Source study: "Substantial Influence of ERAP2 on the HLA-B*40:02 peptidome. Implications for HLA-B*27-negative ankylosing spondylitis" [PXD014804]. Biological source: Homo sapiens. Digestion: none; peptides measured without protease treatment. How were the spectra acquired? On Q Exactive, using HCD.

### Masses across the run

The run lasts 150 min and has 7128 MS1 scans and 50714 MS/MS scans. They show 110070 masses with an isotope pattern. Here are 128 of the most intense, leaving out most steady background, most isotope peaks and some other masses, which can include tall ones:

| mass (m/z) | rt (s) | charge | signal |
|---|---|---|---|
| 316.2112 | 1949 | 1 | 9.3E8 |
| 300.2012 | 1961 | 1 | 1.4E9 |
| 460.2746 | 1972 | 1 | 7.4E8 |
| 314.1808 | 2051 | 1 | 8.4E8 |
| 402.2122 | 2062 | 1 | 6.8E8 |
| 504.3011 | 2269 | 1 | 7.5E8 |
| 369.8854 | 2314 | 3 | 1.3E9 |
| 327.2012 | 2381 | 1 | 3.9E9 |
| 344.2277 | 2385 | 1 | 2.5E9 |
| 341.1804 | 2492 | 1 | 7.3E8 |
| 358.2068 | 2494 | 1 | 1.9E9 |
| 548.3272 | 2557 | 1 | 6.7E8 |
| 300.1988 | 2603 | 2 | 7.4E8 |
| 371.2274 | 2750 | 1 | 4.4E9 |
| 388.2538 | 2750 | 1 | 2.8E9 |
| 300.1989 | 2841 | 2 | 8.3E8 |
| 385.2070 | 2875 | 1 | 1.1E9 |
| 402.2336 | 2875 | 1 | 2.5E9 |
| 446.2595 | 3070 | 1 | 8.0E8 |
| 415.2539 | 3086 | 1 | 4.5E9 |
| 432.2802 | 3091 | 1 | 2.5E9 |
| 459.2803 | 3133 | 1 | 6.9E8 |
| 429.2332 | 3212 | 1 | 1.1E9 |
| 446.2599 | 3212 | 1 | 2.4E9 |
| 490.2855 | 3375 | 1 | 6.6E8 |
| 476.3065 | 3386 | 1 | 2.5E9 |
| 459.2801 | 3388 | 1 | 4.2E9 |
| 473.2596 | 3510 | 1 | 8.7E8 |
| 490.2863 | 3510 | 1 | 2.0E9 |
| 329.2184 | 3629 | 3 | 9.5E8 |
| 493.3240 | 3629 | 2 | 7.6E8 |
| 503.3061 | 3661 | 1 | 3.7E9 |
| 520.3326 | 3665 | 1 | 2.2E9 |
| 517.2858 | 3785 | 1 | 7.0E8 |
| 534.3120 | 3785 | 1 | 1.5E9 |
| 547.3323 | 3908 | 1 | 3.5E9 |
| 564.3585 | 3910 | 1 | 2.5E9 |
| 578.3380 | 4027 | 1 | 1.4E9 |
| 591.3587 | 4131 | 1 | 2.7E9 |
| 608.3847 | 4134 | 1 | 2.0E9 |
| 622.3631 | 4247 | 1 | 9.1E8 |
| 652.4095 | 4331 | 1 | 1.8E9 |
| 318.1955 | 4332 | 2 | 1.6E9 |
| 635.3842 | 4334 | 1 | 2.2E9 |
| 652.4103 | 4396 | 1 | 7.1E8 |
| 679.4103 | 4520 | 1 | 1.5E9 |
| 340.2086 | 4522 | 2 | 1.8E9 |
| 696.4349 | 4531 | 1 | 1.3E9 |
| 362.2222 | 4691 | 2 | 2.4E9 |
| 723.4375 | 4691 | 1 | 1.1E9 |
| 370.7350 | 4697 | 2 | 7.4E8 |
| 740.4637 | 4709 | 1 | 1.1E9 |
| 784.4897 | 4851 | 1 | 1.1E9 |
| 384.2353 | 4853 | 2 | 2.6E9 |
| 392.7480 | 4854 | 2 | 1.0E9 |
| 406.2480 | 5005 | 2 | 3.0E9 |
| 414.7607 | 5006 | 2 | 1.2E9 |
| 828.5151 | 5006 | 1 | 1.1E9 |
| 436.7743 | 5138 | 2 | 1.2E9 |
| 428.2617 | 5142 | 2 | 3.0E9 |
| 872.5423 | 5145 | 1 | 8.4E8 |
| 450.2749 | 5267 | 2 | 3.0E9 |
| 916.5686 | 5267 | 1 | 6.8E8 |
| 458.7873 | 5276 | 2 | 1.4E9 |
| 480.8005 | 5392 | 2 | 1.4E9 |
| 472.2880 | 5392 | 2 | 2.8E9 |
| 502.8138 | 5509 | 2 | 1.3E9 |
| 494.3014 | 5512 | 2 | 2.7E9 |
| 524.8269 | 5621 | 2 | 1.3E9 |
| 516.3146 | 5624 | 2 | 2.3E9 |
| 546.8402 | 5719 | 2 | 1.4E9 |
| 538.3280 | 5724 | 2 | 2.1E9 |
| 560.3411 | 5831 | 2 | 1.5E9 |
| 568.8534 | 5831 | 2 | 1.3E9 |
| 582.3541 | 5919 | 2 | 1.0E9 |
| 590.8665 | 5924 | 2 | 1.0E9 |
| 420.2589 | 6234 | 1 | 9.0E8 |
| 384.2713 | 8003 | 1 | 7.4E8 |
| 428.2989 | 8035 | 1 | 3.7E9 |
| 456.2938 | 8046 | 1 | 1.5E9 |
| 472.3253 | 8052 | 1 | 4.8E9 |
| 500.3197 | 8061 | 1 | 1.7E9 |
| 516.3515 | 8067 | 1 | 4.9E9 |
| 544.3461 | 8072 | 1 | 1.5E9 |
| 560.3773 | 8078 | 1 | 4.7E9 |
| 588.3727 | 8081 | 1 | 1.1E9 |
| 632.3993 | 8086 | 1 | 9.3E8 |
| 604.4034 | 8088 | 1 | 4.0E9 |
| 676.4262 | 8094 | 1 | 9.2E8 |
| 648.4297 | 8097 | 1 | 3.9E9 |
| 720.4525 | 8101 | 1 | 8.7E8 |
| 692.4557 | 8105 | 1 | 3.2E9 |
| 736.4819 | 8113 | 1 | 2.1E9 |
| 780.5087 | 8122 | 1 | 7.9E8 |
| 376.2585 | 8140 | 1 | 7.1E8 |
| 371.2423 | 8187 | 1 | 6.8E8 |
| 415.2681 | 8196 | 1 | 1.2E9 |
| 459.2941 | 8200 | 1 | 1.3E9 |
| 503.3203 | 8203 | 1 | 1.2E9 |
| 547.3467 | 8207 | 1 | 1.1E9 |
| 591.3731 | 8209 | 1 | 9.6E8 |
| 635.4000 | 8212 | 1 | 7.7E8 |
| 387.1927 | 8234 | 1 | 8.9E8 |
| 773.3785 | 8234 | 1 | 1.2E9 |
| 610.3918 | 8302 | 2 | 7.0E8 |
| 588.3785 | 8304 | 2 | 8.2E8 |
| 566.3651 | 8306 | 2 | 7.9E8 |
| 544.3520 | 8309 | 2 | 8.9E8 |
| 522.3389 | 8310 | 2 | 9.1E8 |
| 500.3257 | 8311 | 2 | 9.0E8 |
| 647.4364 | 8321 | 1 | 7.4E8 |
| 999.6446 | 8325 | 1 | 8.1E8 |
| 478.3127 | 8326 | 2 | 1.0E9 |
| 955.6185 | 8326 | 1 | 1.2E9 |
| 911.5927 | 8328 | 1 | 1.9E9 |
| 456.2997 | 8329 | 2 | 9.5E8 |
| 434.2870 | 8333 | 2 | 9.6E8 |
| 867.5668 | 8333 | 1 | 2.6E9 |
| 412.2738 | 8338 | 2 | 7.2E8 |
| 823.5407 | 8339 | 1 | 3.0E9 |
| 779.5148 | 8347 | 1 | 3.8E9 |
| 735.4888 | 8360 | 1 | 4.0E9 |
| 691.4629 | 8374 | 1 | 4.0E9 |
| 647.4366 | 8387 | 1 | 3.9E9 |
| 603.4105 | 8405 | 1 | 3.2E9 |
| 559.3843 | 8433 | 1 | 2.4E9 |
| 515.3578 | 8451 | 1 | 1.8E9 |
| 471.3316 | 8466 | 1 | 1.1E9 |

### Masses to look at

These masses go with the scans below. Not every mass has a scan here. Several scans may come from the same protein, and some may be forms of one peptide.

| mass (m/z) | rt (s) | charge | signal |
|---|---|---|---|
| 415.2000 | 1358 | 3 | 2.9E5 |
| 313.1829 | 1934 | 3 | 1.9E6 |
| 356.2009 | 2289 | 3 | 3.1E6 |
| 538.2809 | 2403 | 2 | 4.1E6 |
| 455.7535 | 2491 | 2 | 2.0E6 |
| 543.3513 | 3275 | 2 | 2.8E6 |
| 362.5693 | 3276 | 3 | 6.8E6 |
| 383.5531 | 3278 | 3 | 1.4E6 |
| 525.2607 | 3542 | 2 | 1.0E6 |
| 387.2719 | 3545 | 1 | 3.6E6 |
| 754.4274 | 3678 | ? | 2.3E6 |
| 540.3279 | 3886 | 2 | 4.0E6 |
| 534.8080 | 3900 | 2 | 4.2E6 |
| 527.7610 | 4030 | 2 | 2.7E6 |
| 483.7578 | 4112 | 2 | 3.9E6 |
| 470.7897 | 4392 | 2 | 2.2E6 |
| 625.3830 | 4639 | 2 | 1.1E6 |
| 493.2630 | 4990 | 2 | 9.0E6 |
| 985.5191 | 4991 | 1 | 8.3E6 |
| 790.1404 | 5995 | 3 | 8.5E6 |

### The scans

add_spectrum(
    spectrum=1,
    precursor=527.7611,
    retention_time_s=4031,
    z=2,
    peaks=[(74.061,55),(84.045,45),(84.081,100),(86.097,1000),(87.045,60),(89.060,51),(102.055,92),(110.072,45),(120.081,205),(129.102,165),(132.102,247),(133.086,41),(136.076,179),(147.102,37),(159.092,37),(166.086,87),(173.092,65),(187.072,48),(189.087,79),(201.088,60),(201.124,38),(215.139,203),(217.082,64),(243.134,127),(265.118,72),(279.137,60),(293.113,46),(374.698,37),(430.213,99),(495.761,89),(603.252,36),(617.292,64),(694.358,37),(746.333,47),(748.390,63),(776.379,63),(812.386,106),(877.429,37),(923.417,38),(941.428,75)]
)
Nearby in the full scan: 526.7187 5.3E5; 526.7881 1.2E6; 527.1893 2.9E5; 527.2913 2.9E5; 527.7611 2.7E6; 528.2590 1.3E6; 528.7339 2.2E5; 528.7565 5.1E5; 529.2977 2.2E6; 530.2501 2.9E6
Match: IEKEEFM(ox)L
Match probability: 98%
Assignments: 84.05 -> E-H2O immonium, 84.08 -> K-NH3 immonium, 86.10 -> L/I immonium, 102.06 -> E immonium, 120.08 -> F immonium, 132.10 -> y1, 215.14 -> a2, 243.13 -> b2, 279.14 -> y2, 495.76 -> p-CH4SO²⁺, 748.39 -> a6, 776.38 -> b6, 812.39 -> y6, 877.43 -> y7-CH4SO, 923.42 -> b7, 941.43 -> y7

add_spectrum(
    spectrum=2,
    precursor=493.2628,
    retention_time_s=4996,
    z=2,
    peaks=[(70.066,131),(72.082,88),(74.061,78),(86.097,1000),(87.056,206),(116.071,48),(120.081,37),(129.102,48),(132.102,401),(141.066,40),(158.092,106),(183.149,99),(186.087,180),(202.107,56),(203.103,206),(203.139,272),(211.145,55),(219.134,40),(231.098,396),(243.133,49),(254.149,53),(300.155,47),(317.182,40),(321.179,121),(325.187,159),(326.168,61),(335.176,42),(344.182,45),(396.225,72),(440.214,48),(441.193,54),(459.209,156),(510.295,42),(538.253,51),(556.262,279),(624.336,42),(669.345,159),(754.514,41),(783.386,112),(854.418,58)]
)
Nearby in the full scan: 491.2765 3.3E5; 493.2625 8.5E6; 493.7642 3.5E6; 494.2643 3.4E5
Match: TEIDPINAL
Match probability: 99%
Assignments: 70.07 -> P immonium, 74.06 -> a1, 86.10 -> L/I immonium, 87.06 -> N immonium, 132.10 -> y1, 158.09 -> NA-CO internal, 183.15 -> PI-CO internal, 186.09 -> NA internal, 203.10 -> a2, 203.14 -> y2, 211.15 -> PI internal, 231.10 -> b2, 243.13 -> EI internal, 300.16 -> y3-NH3, 317.18 -> y3, 325.19 -> PIN internal, 326.17 -> b3-H2O, 344.18 -> b3, 396.23 -> PINA internal, 440.21 -> DPIN internal, 459.21 -> b4, 510.30 -> y5-NH3, 538.25 -> b5-H2O, 556.26 -> b5, 624.34 -> y6-H2O, 669.35 -> b6, 783.39 -> b7, 854.42 -> b8

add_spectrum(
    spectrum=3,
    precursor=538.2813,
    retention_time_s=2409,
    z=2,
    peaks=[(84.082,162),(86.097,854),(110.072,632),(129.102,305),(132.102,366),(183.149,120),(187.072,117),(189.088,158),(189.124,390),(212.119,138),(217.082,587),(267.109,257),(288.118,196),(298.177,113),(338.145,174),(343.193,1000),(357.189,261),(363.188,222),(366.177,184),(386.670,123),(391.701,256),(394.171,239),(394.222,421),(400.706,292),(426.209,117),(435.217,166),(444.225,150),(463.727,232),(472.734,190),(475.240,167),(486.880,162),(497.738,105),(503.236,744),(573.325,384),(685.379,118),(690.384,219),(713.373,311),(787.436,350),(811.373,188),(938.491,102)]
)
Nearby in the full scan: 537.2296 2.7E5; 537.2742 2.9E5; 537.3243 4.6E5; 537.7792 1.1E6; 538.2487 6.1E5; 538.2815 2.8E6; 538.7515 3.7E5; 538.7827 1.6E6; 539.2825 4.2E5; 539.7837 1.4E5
Match: HEVHPISSGL
Match probability: 99%
Assignments: 86.10 -> L/I immonium, 110.07 -> H immonium, 132.10 -> y1, 189.12 -> y2, 267.11 -> b2, 298.18 -> PIS internal, 357.19 -> b6²⁺, 363.19 -> y4, 366.18 -> b3, 391.70 -> b7-H2O²⁺, 400.71 -> b7²⁺, 435.22 -> b8-H2O²⁺, 444.23 -> b8²⁺, 463.73 -> b9-H2O²⁺, 472.73 -> b9²⁺, 475.24 -> a4, 503.24 -> b4, 573.33 -> y6, 685.38 -> a6, 713.37 -> b6, 938.49 -> y9

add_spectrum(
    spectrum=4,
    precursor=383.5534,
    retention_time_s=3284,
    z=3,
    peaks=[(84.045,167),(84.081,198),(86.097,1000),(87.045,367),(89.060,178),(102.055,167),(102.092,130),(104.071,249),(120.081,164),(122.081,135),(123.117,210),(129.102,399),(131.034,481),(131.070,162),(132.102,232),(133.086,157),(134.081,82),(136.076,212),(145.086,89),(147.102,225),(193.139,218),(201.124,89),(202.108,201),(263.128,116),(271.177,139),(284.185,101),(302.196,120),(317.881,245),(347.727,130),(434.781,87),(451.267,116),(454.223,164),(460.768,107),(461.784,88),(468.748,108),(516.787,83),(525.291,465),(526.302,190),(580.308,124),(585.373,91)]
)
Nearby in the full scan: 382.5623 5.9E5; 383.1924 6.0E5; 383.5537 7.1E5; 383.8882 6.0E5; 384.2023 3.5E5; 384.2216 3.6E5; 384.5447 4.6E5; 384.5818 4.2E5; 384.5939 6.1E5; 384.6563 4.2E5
Match: VERAIEYRL
Match probability: 99%
Assignments: 84.05 -> E-H2O immonium, 86.10 -> L/I immonium, 102.06 -> E immonium, 132.10 -> y1, 136.08 -> Y immonium, 201.12 -> a2, 271.18 -> y2-NH3, 451.27 -> y3, 460.77 -> y7²⁺, 525.29 -> y8²⁺, 580.31 -> y4

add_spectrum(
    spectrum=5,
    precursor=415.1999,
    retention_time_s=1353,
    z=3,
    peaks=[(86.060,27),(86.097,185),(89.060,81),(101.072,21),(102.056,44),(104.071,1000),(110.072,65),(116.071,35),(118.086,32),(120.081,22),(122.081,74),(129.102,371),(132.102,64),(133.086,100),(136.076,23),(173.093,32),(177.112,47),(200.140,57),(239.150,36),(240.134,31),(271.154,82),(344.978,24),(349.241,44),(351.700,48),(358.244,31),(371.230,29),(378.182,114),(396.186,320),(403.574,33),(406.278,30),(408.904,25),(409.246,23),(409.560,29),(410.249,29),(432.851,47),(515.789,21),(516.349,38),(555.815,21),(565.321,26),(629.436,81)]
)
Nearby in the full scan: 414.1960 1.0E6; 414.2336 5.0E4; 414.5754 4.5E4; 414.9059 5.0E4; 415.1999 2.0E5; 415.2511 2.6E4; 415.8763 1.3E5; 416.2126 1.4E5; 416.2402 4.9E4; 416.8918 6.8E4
Match: unidentified

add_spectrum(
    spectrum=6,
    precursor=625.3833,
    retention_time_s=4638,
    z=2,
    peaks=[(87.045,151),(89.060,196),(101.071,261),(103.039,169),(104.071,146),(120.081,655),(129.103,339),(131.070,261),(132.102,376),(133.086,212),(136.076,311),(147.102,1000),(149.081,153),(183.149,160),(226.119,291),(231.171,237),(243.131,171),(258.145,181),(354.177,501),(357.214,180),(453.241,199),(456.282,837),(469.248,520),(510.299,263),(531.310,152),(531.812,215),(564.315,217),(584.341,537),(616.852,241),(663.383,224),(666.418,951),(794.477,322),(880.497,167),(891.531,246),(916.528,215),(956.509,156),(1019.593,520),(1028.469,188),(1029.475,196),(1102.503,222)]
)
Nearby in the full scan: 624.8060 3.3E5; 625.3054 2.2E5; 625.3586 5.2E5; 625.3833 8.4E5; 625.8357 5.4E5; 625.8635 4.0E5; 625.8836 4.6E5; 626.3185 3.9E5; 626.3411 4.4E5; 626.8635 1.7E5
Match: KEVVPLPQQVL
Match probability: 90%
Assignments: 101.07 -> Q immonium, 132.10 -> y1, 231.17 -> y2, 258.15 -> b2, 354.18 -> PQQ internal, 357.21 -> b3, 456.28 -> b4, 510.30 -> b9²⁺, 564.32 -> PLPQQ internal, 584.34 -> y5, 663.38 -> PLPQQV internal, 666.42 -> b6, 794.48 -> y7, 891.53 -> b8, 1019.59 -> b9

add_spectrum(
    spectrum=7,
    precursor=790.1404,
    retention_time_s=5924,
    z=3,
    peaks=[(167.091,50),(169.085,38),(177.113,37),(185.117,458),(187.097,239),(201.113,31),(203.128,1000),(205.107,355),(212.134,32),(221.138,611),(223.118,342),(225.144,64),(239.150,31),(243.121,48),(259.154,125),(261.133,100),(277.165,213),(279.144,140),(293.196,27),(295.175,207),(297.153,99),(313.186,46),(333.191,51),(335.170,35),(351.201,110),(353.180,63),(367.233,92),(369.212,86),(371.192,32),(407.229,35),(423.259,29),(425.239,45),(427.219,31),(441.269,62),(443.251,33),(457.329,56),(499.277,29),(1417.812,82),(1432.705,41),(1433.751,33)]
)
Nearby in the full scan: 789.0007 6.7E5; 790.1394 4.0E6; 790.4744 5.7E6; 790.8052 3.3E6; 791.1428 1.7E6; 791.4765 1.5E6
Match: unassigned

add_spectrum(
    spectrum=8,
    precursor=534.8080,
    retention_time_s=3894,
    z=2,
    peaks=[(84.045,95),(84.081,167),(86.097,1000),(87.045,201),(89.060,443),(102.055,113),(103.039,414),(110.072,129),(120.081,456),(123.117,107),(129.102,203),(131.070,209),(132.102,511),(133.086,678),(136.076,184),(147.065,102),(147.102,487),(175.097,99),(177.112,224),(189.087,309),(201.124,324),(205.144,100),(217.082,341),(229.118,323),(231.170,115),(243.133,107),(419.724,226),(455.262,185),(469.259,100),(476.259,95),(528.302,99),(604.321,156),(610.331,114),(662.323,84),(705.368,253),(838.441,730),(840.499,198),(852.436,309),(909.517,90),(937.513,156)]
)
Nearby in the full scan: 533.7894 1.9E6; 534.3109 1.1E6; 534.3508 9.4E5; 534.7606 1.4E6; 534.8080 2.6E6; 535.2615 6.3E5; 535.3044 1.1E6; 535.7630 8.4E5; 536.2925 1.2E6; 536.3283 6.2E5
Match: VELREPNVL
Match probability: 90%
Assignments: 84.05 -> E-H2O immonium, 86.10 -> L/I immonium, 102.06 -> E immonium, 132.10 -> y1, 201.12 -> a2, 229.12 -> b2, 231.17 -> y2, 419.72 -> b7²⁺, 469.26 -> b8²⁺, 838.44 -> b7, 840.50 -> y7, 909.52 -> a8, 937.51 -> b8

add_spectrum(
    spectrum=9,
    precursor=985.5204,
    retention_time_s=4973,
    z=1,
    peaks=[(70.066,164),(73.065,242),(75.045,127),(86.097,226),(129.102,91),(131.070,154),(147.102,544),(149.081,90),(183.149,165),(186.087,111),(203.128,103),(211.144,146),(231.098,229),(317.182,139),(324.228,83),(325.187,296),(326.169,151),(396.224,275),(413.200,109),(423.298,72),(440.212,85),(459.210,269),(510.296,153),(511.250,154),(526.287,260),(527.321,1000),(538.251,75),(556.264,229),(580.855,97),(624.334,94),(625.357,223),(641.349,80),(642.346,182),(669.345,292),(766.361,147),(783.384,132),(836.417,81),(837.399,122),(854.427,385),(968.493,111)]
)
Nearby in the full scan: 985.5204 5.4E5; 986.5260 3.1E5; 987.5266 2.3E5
The same neutral mass as scan 2, at another charge and at about the same time. Shared peaks include that scan's b2, b4, b5, b6, b7, b8 and y3.
Match: TEIDPINAL
Match probability: 99%
Assignments: 70.07 -> P immonium, 86.10 -> L/I immonium, 183.15 -> PI-CO internal, 186.09 -> NA internal, 211.14 -> PI internal, 231.10 -> b2, 317.18 -> y3, 325.19 -> PIN internal, 326.17 -> IDP internal, 396.22 -> PINA internal, 440.21 -> DPIN internal, 459.21 -> b4, 510.30 -> y5-NH3, 527.32 -> y5, 538.25 -> b5-H2O, 556.26 -> b5, 624.33 -> y6-H2O, 641.35 -> a6, 642.35 -> y6, 669.35 -> b6, 766.36 -> b7-NH3, 783.38 -> b7, 836.42 -> b8-H2O, 837.40 -> b8-NH3, 854.43 -> b8, 968.49 -> p-NH3

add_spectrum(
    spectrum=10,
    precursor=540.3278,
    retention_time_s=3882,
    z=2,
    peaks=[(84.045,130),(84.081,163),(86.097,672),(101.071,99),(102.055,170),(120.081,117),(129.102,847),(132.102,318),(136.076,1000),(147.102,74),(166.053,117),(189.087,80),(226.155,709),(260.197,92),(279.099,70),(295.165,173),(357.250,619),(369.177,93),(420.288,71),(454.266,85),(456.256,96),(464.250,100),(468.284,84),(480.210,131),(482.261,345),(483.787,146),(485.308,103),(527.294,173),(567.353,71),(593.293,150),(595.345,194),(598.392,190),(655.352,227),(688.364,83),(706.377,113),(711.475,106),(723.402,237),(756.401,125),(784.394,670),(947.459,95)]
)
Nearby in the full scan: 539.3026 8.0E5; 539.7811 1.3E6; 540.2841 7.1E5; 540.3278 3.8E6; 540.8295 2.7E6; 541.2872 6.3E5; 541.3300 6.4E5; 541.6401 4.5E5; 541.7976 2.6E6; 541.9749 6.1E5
Match: (pyro)-QEKILQPKL
Match probability: 99%
Assignments: 84.05 -> a1, 84.08 -> K-NH3 immonium, 86.10 -> L/I immonium, 101.07 -> Q immonium, 102.06 -> E immonium, 132.10 -> y1, 260.20 -> y2, 357.25 -> y3, 369.18 -> b3, 420.29 -> y7²⁺, 454.27 -> a4, 464.25 -> b4-H2O, 468.28 -> y4-NH3, 482.26 -> b4, 485.31 -> y4, 567.35 -> a5, 595.35 -> b5, 598.39 -> y5, 706.38 -> b6-NH3, 711.48 -> y6, 723.40 -> b6

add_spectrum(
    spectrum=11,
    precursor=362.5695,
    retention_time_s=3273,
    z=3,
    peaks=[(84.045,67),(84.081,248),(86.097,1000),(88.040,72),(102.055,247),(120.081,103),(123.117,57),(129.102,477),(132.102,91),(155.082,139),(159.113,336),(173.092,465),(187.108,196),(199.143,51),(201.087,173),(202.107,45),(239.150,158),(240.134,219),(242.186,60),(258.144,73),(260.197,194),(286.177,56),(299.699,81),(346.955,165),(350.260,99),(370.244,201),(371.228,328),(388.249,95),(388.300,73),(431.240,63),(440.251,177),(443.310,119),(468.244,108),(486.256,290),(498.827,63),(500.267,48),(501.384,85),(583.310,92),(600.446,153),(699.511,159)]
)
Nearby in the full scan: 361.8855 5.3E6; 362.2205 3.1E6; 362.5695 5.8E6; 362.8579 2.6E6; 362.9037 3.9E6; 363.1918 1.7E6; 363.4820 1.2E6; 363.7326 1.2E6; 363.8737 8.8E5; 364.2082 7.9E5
Match: AESVVVIKKL
Match probability: 99%
Assignments: 84.05 -> E-H2O immonium, 84.08 -> K-NH3 immonium, 86.10 -> L/I immonium, 102.06 -> E immonium, 132.10 -> y1, 159.11 -> SV-CO internal, 173.09 -> a2, 187.11 -> SV internal, 199.14 -> VV internal, 201.09 -> b2, 242.19 -> y2-H2O, 260.20 -> y2, 286.18 -> SVV internal, 350.26 -> y6²⁺, 443.31 -> y8²⁺, 468.24 -> b5-H2O, 486.26 -> b5, 498.83 -> y9-H2O²⁺, 600.45 -> y5, 699.51 -> y6

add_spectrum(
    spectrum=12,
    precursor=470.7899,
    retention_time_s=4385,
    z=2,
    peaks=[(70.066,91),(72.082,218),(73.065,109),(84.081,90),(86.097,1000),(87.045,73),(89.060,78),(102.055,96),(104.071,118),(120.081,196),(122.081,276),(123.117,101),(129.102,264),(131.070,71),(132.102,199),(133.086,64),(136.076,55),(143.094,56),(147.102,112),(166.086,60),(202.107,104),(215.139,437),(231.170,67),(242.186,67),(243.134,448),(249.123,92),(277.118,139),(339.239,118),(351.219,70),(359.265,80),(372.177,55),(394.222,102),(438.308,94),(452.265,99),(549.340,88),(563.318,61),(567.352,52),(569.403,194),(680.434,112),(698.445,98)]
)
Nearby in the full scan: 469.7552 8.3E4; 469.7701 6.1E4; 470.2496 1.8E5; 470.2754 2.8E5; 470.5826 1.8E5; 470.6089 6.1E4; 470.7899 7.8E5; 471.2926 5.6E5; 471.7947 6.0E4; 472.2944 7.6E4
Match: IEEKLPVI
Match probability: 90%
Assignments: 70.07 -> P immonium, 72.08 -> V immonium, 84.08 -> K-NH3 immonium, 86.10 -> L/I immonium, 102.06 -> E immonium, 132.10 -> y1, 215.14 -> a2, 231.17 -> y2, 242.19 -> KL internal, 243.13 -> b2, 339.24 -> KLP internal, 372.18 -> b3, 438.31 -> KLPV internal, 569.40 -> y5, 680.43 -> y6-H2O, 698.45 -> y6

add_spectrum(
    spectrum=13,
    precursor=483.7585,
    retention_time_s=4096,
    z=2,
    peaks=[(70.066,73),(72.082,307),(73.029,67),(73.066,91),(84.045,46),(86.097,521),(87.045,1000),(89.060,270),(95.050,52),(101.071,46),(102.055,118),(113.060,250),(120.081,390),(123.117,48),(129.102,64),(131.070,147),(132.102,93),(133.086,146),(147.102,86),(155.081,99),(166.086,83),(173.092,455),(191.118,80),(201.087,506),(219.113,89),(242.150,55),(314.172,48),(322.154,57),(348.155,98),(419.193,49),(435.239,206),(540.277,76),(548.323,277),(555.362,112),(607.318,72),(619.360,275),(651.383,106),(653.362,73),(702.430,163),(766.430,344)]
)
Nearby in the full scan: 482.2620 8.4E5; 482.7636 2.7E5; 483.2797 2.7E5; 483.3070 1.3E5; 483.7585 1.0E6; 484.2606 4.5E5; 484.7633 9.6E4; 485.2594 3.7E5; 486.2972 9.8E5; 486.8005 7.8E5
Match: AEFAILRM(ox)
Match probability: 99%
Assignments: 84.05 -> E-H2O immonium, 86.10 -> L/I immonium, 102.06 -> E immonium, 120.08 -> F immonium, 173.09 -> a2, 191.12 -> FA-CO internal, 201.09 -> b2, 219.11 -> FA internal, 322.15 -> y2, 348.16 -> b3, 419.19 -> b4, 435.24 -> y3, 548.32 -> y4, 555.36 -> y5-CH4SO, 619.36 -> y5, 702.43 -> y6-CH4SO, 766.43 -> y6

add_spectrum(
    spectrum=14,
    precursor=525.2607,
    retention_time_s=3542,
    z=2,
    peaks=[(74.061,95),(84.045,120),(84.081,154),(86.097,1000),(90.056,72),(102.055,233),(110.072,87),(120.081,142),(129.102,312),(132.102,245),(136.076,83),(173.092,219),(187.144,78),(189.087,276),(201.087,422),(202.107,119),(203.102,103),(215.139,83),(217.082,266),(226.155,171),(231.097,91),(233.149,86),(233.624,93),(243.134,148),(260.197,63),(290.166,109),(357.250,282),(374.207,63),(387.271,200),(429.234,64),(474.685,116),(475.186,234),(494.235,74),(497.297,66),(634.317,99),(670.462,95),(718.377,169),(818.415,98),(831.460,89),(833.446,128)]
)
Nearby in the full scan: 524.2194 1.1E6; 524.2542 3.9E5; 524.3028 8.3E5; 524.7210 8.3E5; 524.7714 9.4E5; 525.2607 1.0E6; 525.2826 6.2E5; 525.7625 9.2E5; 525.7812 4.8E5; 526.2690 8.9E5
Match: SEEM(ox)SLPKL
Match probability: 98%
Assignments: 84.05 -> E-H2O immonium, 84.08 -> K-NH3 immonium, 86.10 -> L/I immonium, 102.06 -> E immonium, 132.10 -> y1, 189.09 -> a2, 217.08 -> b2, 260.20 -> y2, 357.25 -> y3, 833.45 -> y7

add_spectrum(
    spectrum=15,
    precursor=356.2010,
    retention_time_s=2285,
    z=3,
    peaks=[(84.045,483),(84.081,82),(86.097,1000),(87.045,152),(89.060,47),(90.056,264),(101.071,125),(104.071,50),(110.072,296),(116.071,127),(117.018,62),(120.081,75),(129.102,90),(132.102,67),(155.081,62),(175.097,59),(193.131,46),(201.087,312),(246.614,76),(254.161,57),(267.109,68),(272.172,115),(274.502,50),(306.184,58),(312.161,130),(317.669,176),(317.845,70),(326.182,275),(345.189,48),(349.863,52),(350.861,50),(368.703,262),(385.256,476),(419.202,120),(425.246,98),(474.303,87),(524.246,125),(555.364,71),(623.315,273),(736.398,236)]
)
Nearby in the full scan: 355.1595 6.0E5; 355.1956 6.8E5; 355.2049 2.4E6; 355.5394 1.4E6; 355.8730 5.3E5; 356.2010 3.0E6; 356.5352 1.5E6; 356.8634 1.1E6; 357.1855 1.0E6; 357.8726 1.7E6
Match: KEEHVIIQA
Match probability: 99%
Assignments: 84.05 -> E-H2O immonium, 84.08 -> K-NH3 immonium, 86.10 -> L/I immonium, 90.06 -> y1, 101.07 -> Q immonium, 110.07 -> H immonium, 201.09 -> y2-NH3, 267.11 -> EH internal, 312.16 -> b5²⁺, 368.70 -> b6²⁺, 425.25 -> b7²⁺, 524.25 -> b4, 623.32 -> b5, 736.40 -> b6

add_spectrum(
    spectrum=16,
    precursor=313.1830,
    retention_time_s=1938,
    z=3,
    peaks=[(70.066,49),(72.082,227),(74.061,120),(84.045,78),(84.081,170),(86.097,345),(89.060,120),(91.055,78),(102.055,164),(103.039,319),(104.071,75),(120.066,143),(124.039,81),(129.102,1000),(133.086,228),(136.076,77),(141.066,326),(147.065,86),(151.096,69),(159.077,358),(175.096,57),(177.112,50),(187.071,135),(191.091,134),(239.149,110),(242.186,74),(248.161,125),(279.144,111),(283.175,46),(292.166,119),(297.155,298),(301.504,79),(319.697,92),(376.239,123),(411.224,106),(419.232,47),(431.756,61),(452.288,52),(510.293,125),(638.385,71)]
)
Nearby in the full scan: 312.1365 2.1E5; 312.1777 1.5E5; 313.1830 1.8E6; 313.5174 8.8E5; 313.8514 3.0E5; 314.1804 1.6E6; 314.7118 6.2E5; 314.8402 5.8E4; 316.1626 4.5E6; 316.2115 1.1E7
Match: GELKVYKT
Match probability: 99%
Assignments: 72.08 -> V immonium, 74.06 -> T immonium, 84.05 -> E-H2O immonium, 84.08 -> K-NH3 immonium, 86.10 -> L/I immonium, 102.06 -> y1-H2O, 120.07 -> y1, 136.08 -> Y immonium, 159.08 -> a2, 187.07 -> b2, 248.16 -> y2, 319.70 -> y5²⁺, 376.24 -> y6²⁺, 411.22 -> y3, 431.76 -> y7-H2O²⁺, 510.29 -> y4, 638.39 -> y5

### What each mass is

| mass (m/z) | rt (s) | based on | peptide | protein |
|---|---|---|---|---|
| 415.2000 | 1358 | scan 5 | not assigned | - |
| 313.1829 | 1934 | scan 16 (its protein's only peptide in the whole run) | GELKVYKT | CENPC (rests on one peptide) |
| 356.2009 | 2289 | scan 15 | KEEHVIIQA | HLA-DRA |
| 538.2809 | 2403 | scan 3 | HEVHPISSGL | CBL |
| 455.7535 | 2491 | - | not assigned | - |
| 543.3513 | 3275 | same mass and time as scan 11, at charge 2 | AESVVVIKKL | AP3B1 (or a close relative) |
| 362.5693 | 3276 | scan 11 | AESVVVIKKL | AP3B1 (or a close relative) |
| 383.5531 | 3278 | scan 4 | VERAIEYRL | HERC1 |
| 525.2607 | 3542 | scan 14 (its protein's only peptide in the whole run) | SEEM(ox)SLPKL | BABAM1 (rests on one peptide) |
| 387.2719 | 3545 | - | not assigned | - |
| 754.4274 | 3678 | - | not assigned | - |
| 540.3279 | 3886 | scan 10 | (pyro)-QEKILQPKL | HERC1 |
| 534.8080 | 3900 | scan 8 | VELREPNVL | HLA-DRA |
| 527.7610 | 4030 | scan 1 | IEKEEFM(ox)L | AKAP11 |
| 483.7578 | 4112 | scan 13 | AEFAILRM(ox) | SNRNP200 |
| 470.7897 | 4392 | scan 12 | IEEKLPVI | ESCO1 |
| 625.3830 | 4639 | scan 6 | KEVVPLPQQVL | HERC1 |
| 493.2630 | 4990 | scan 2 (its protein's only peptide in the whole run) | TEIDPINAL | AHCY (rests on one peptide) |
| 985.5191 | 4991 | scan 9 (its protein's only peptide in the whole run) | TEIDPINAL | AHCY (rests on one peptide) |
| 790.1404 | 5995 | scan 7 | not assigned | - |

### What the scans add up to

- Scans 4, 6 and 10: 3 peptides of Probable E3 ubiquitin-protein ligase HERC1 (HERC1, Q15751). These scans cover residues 45-55, 390-398 and 4684-4692 of its 4861 residues.
- Scans 8 and 15: 2 peptides of HLA class II histocompatibility antigen, DR alpha chain (HLA-DRA, P01903). These scans cover residues 27-35 and 122-130 of its 254 residues.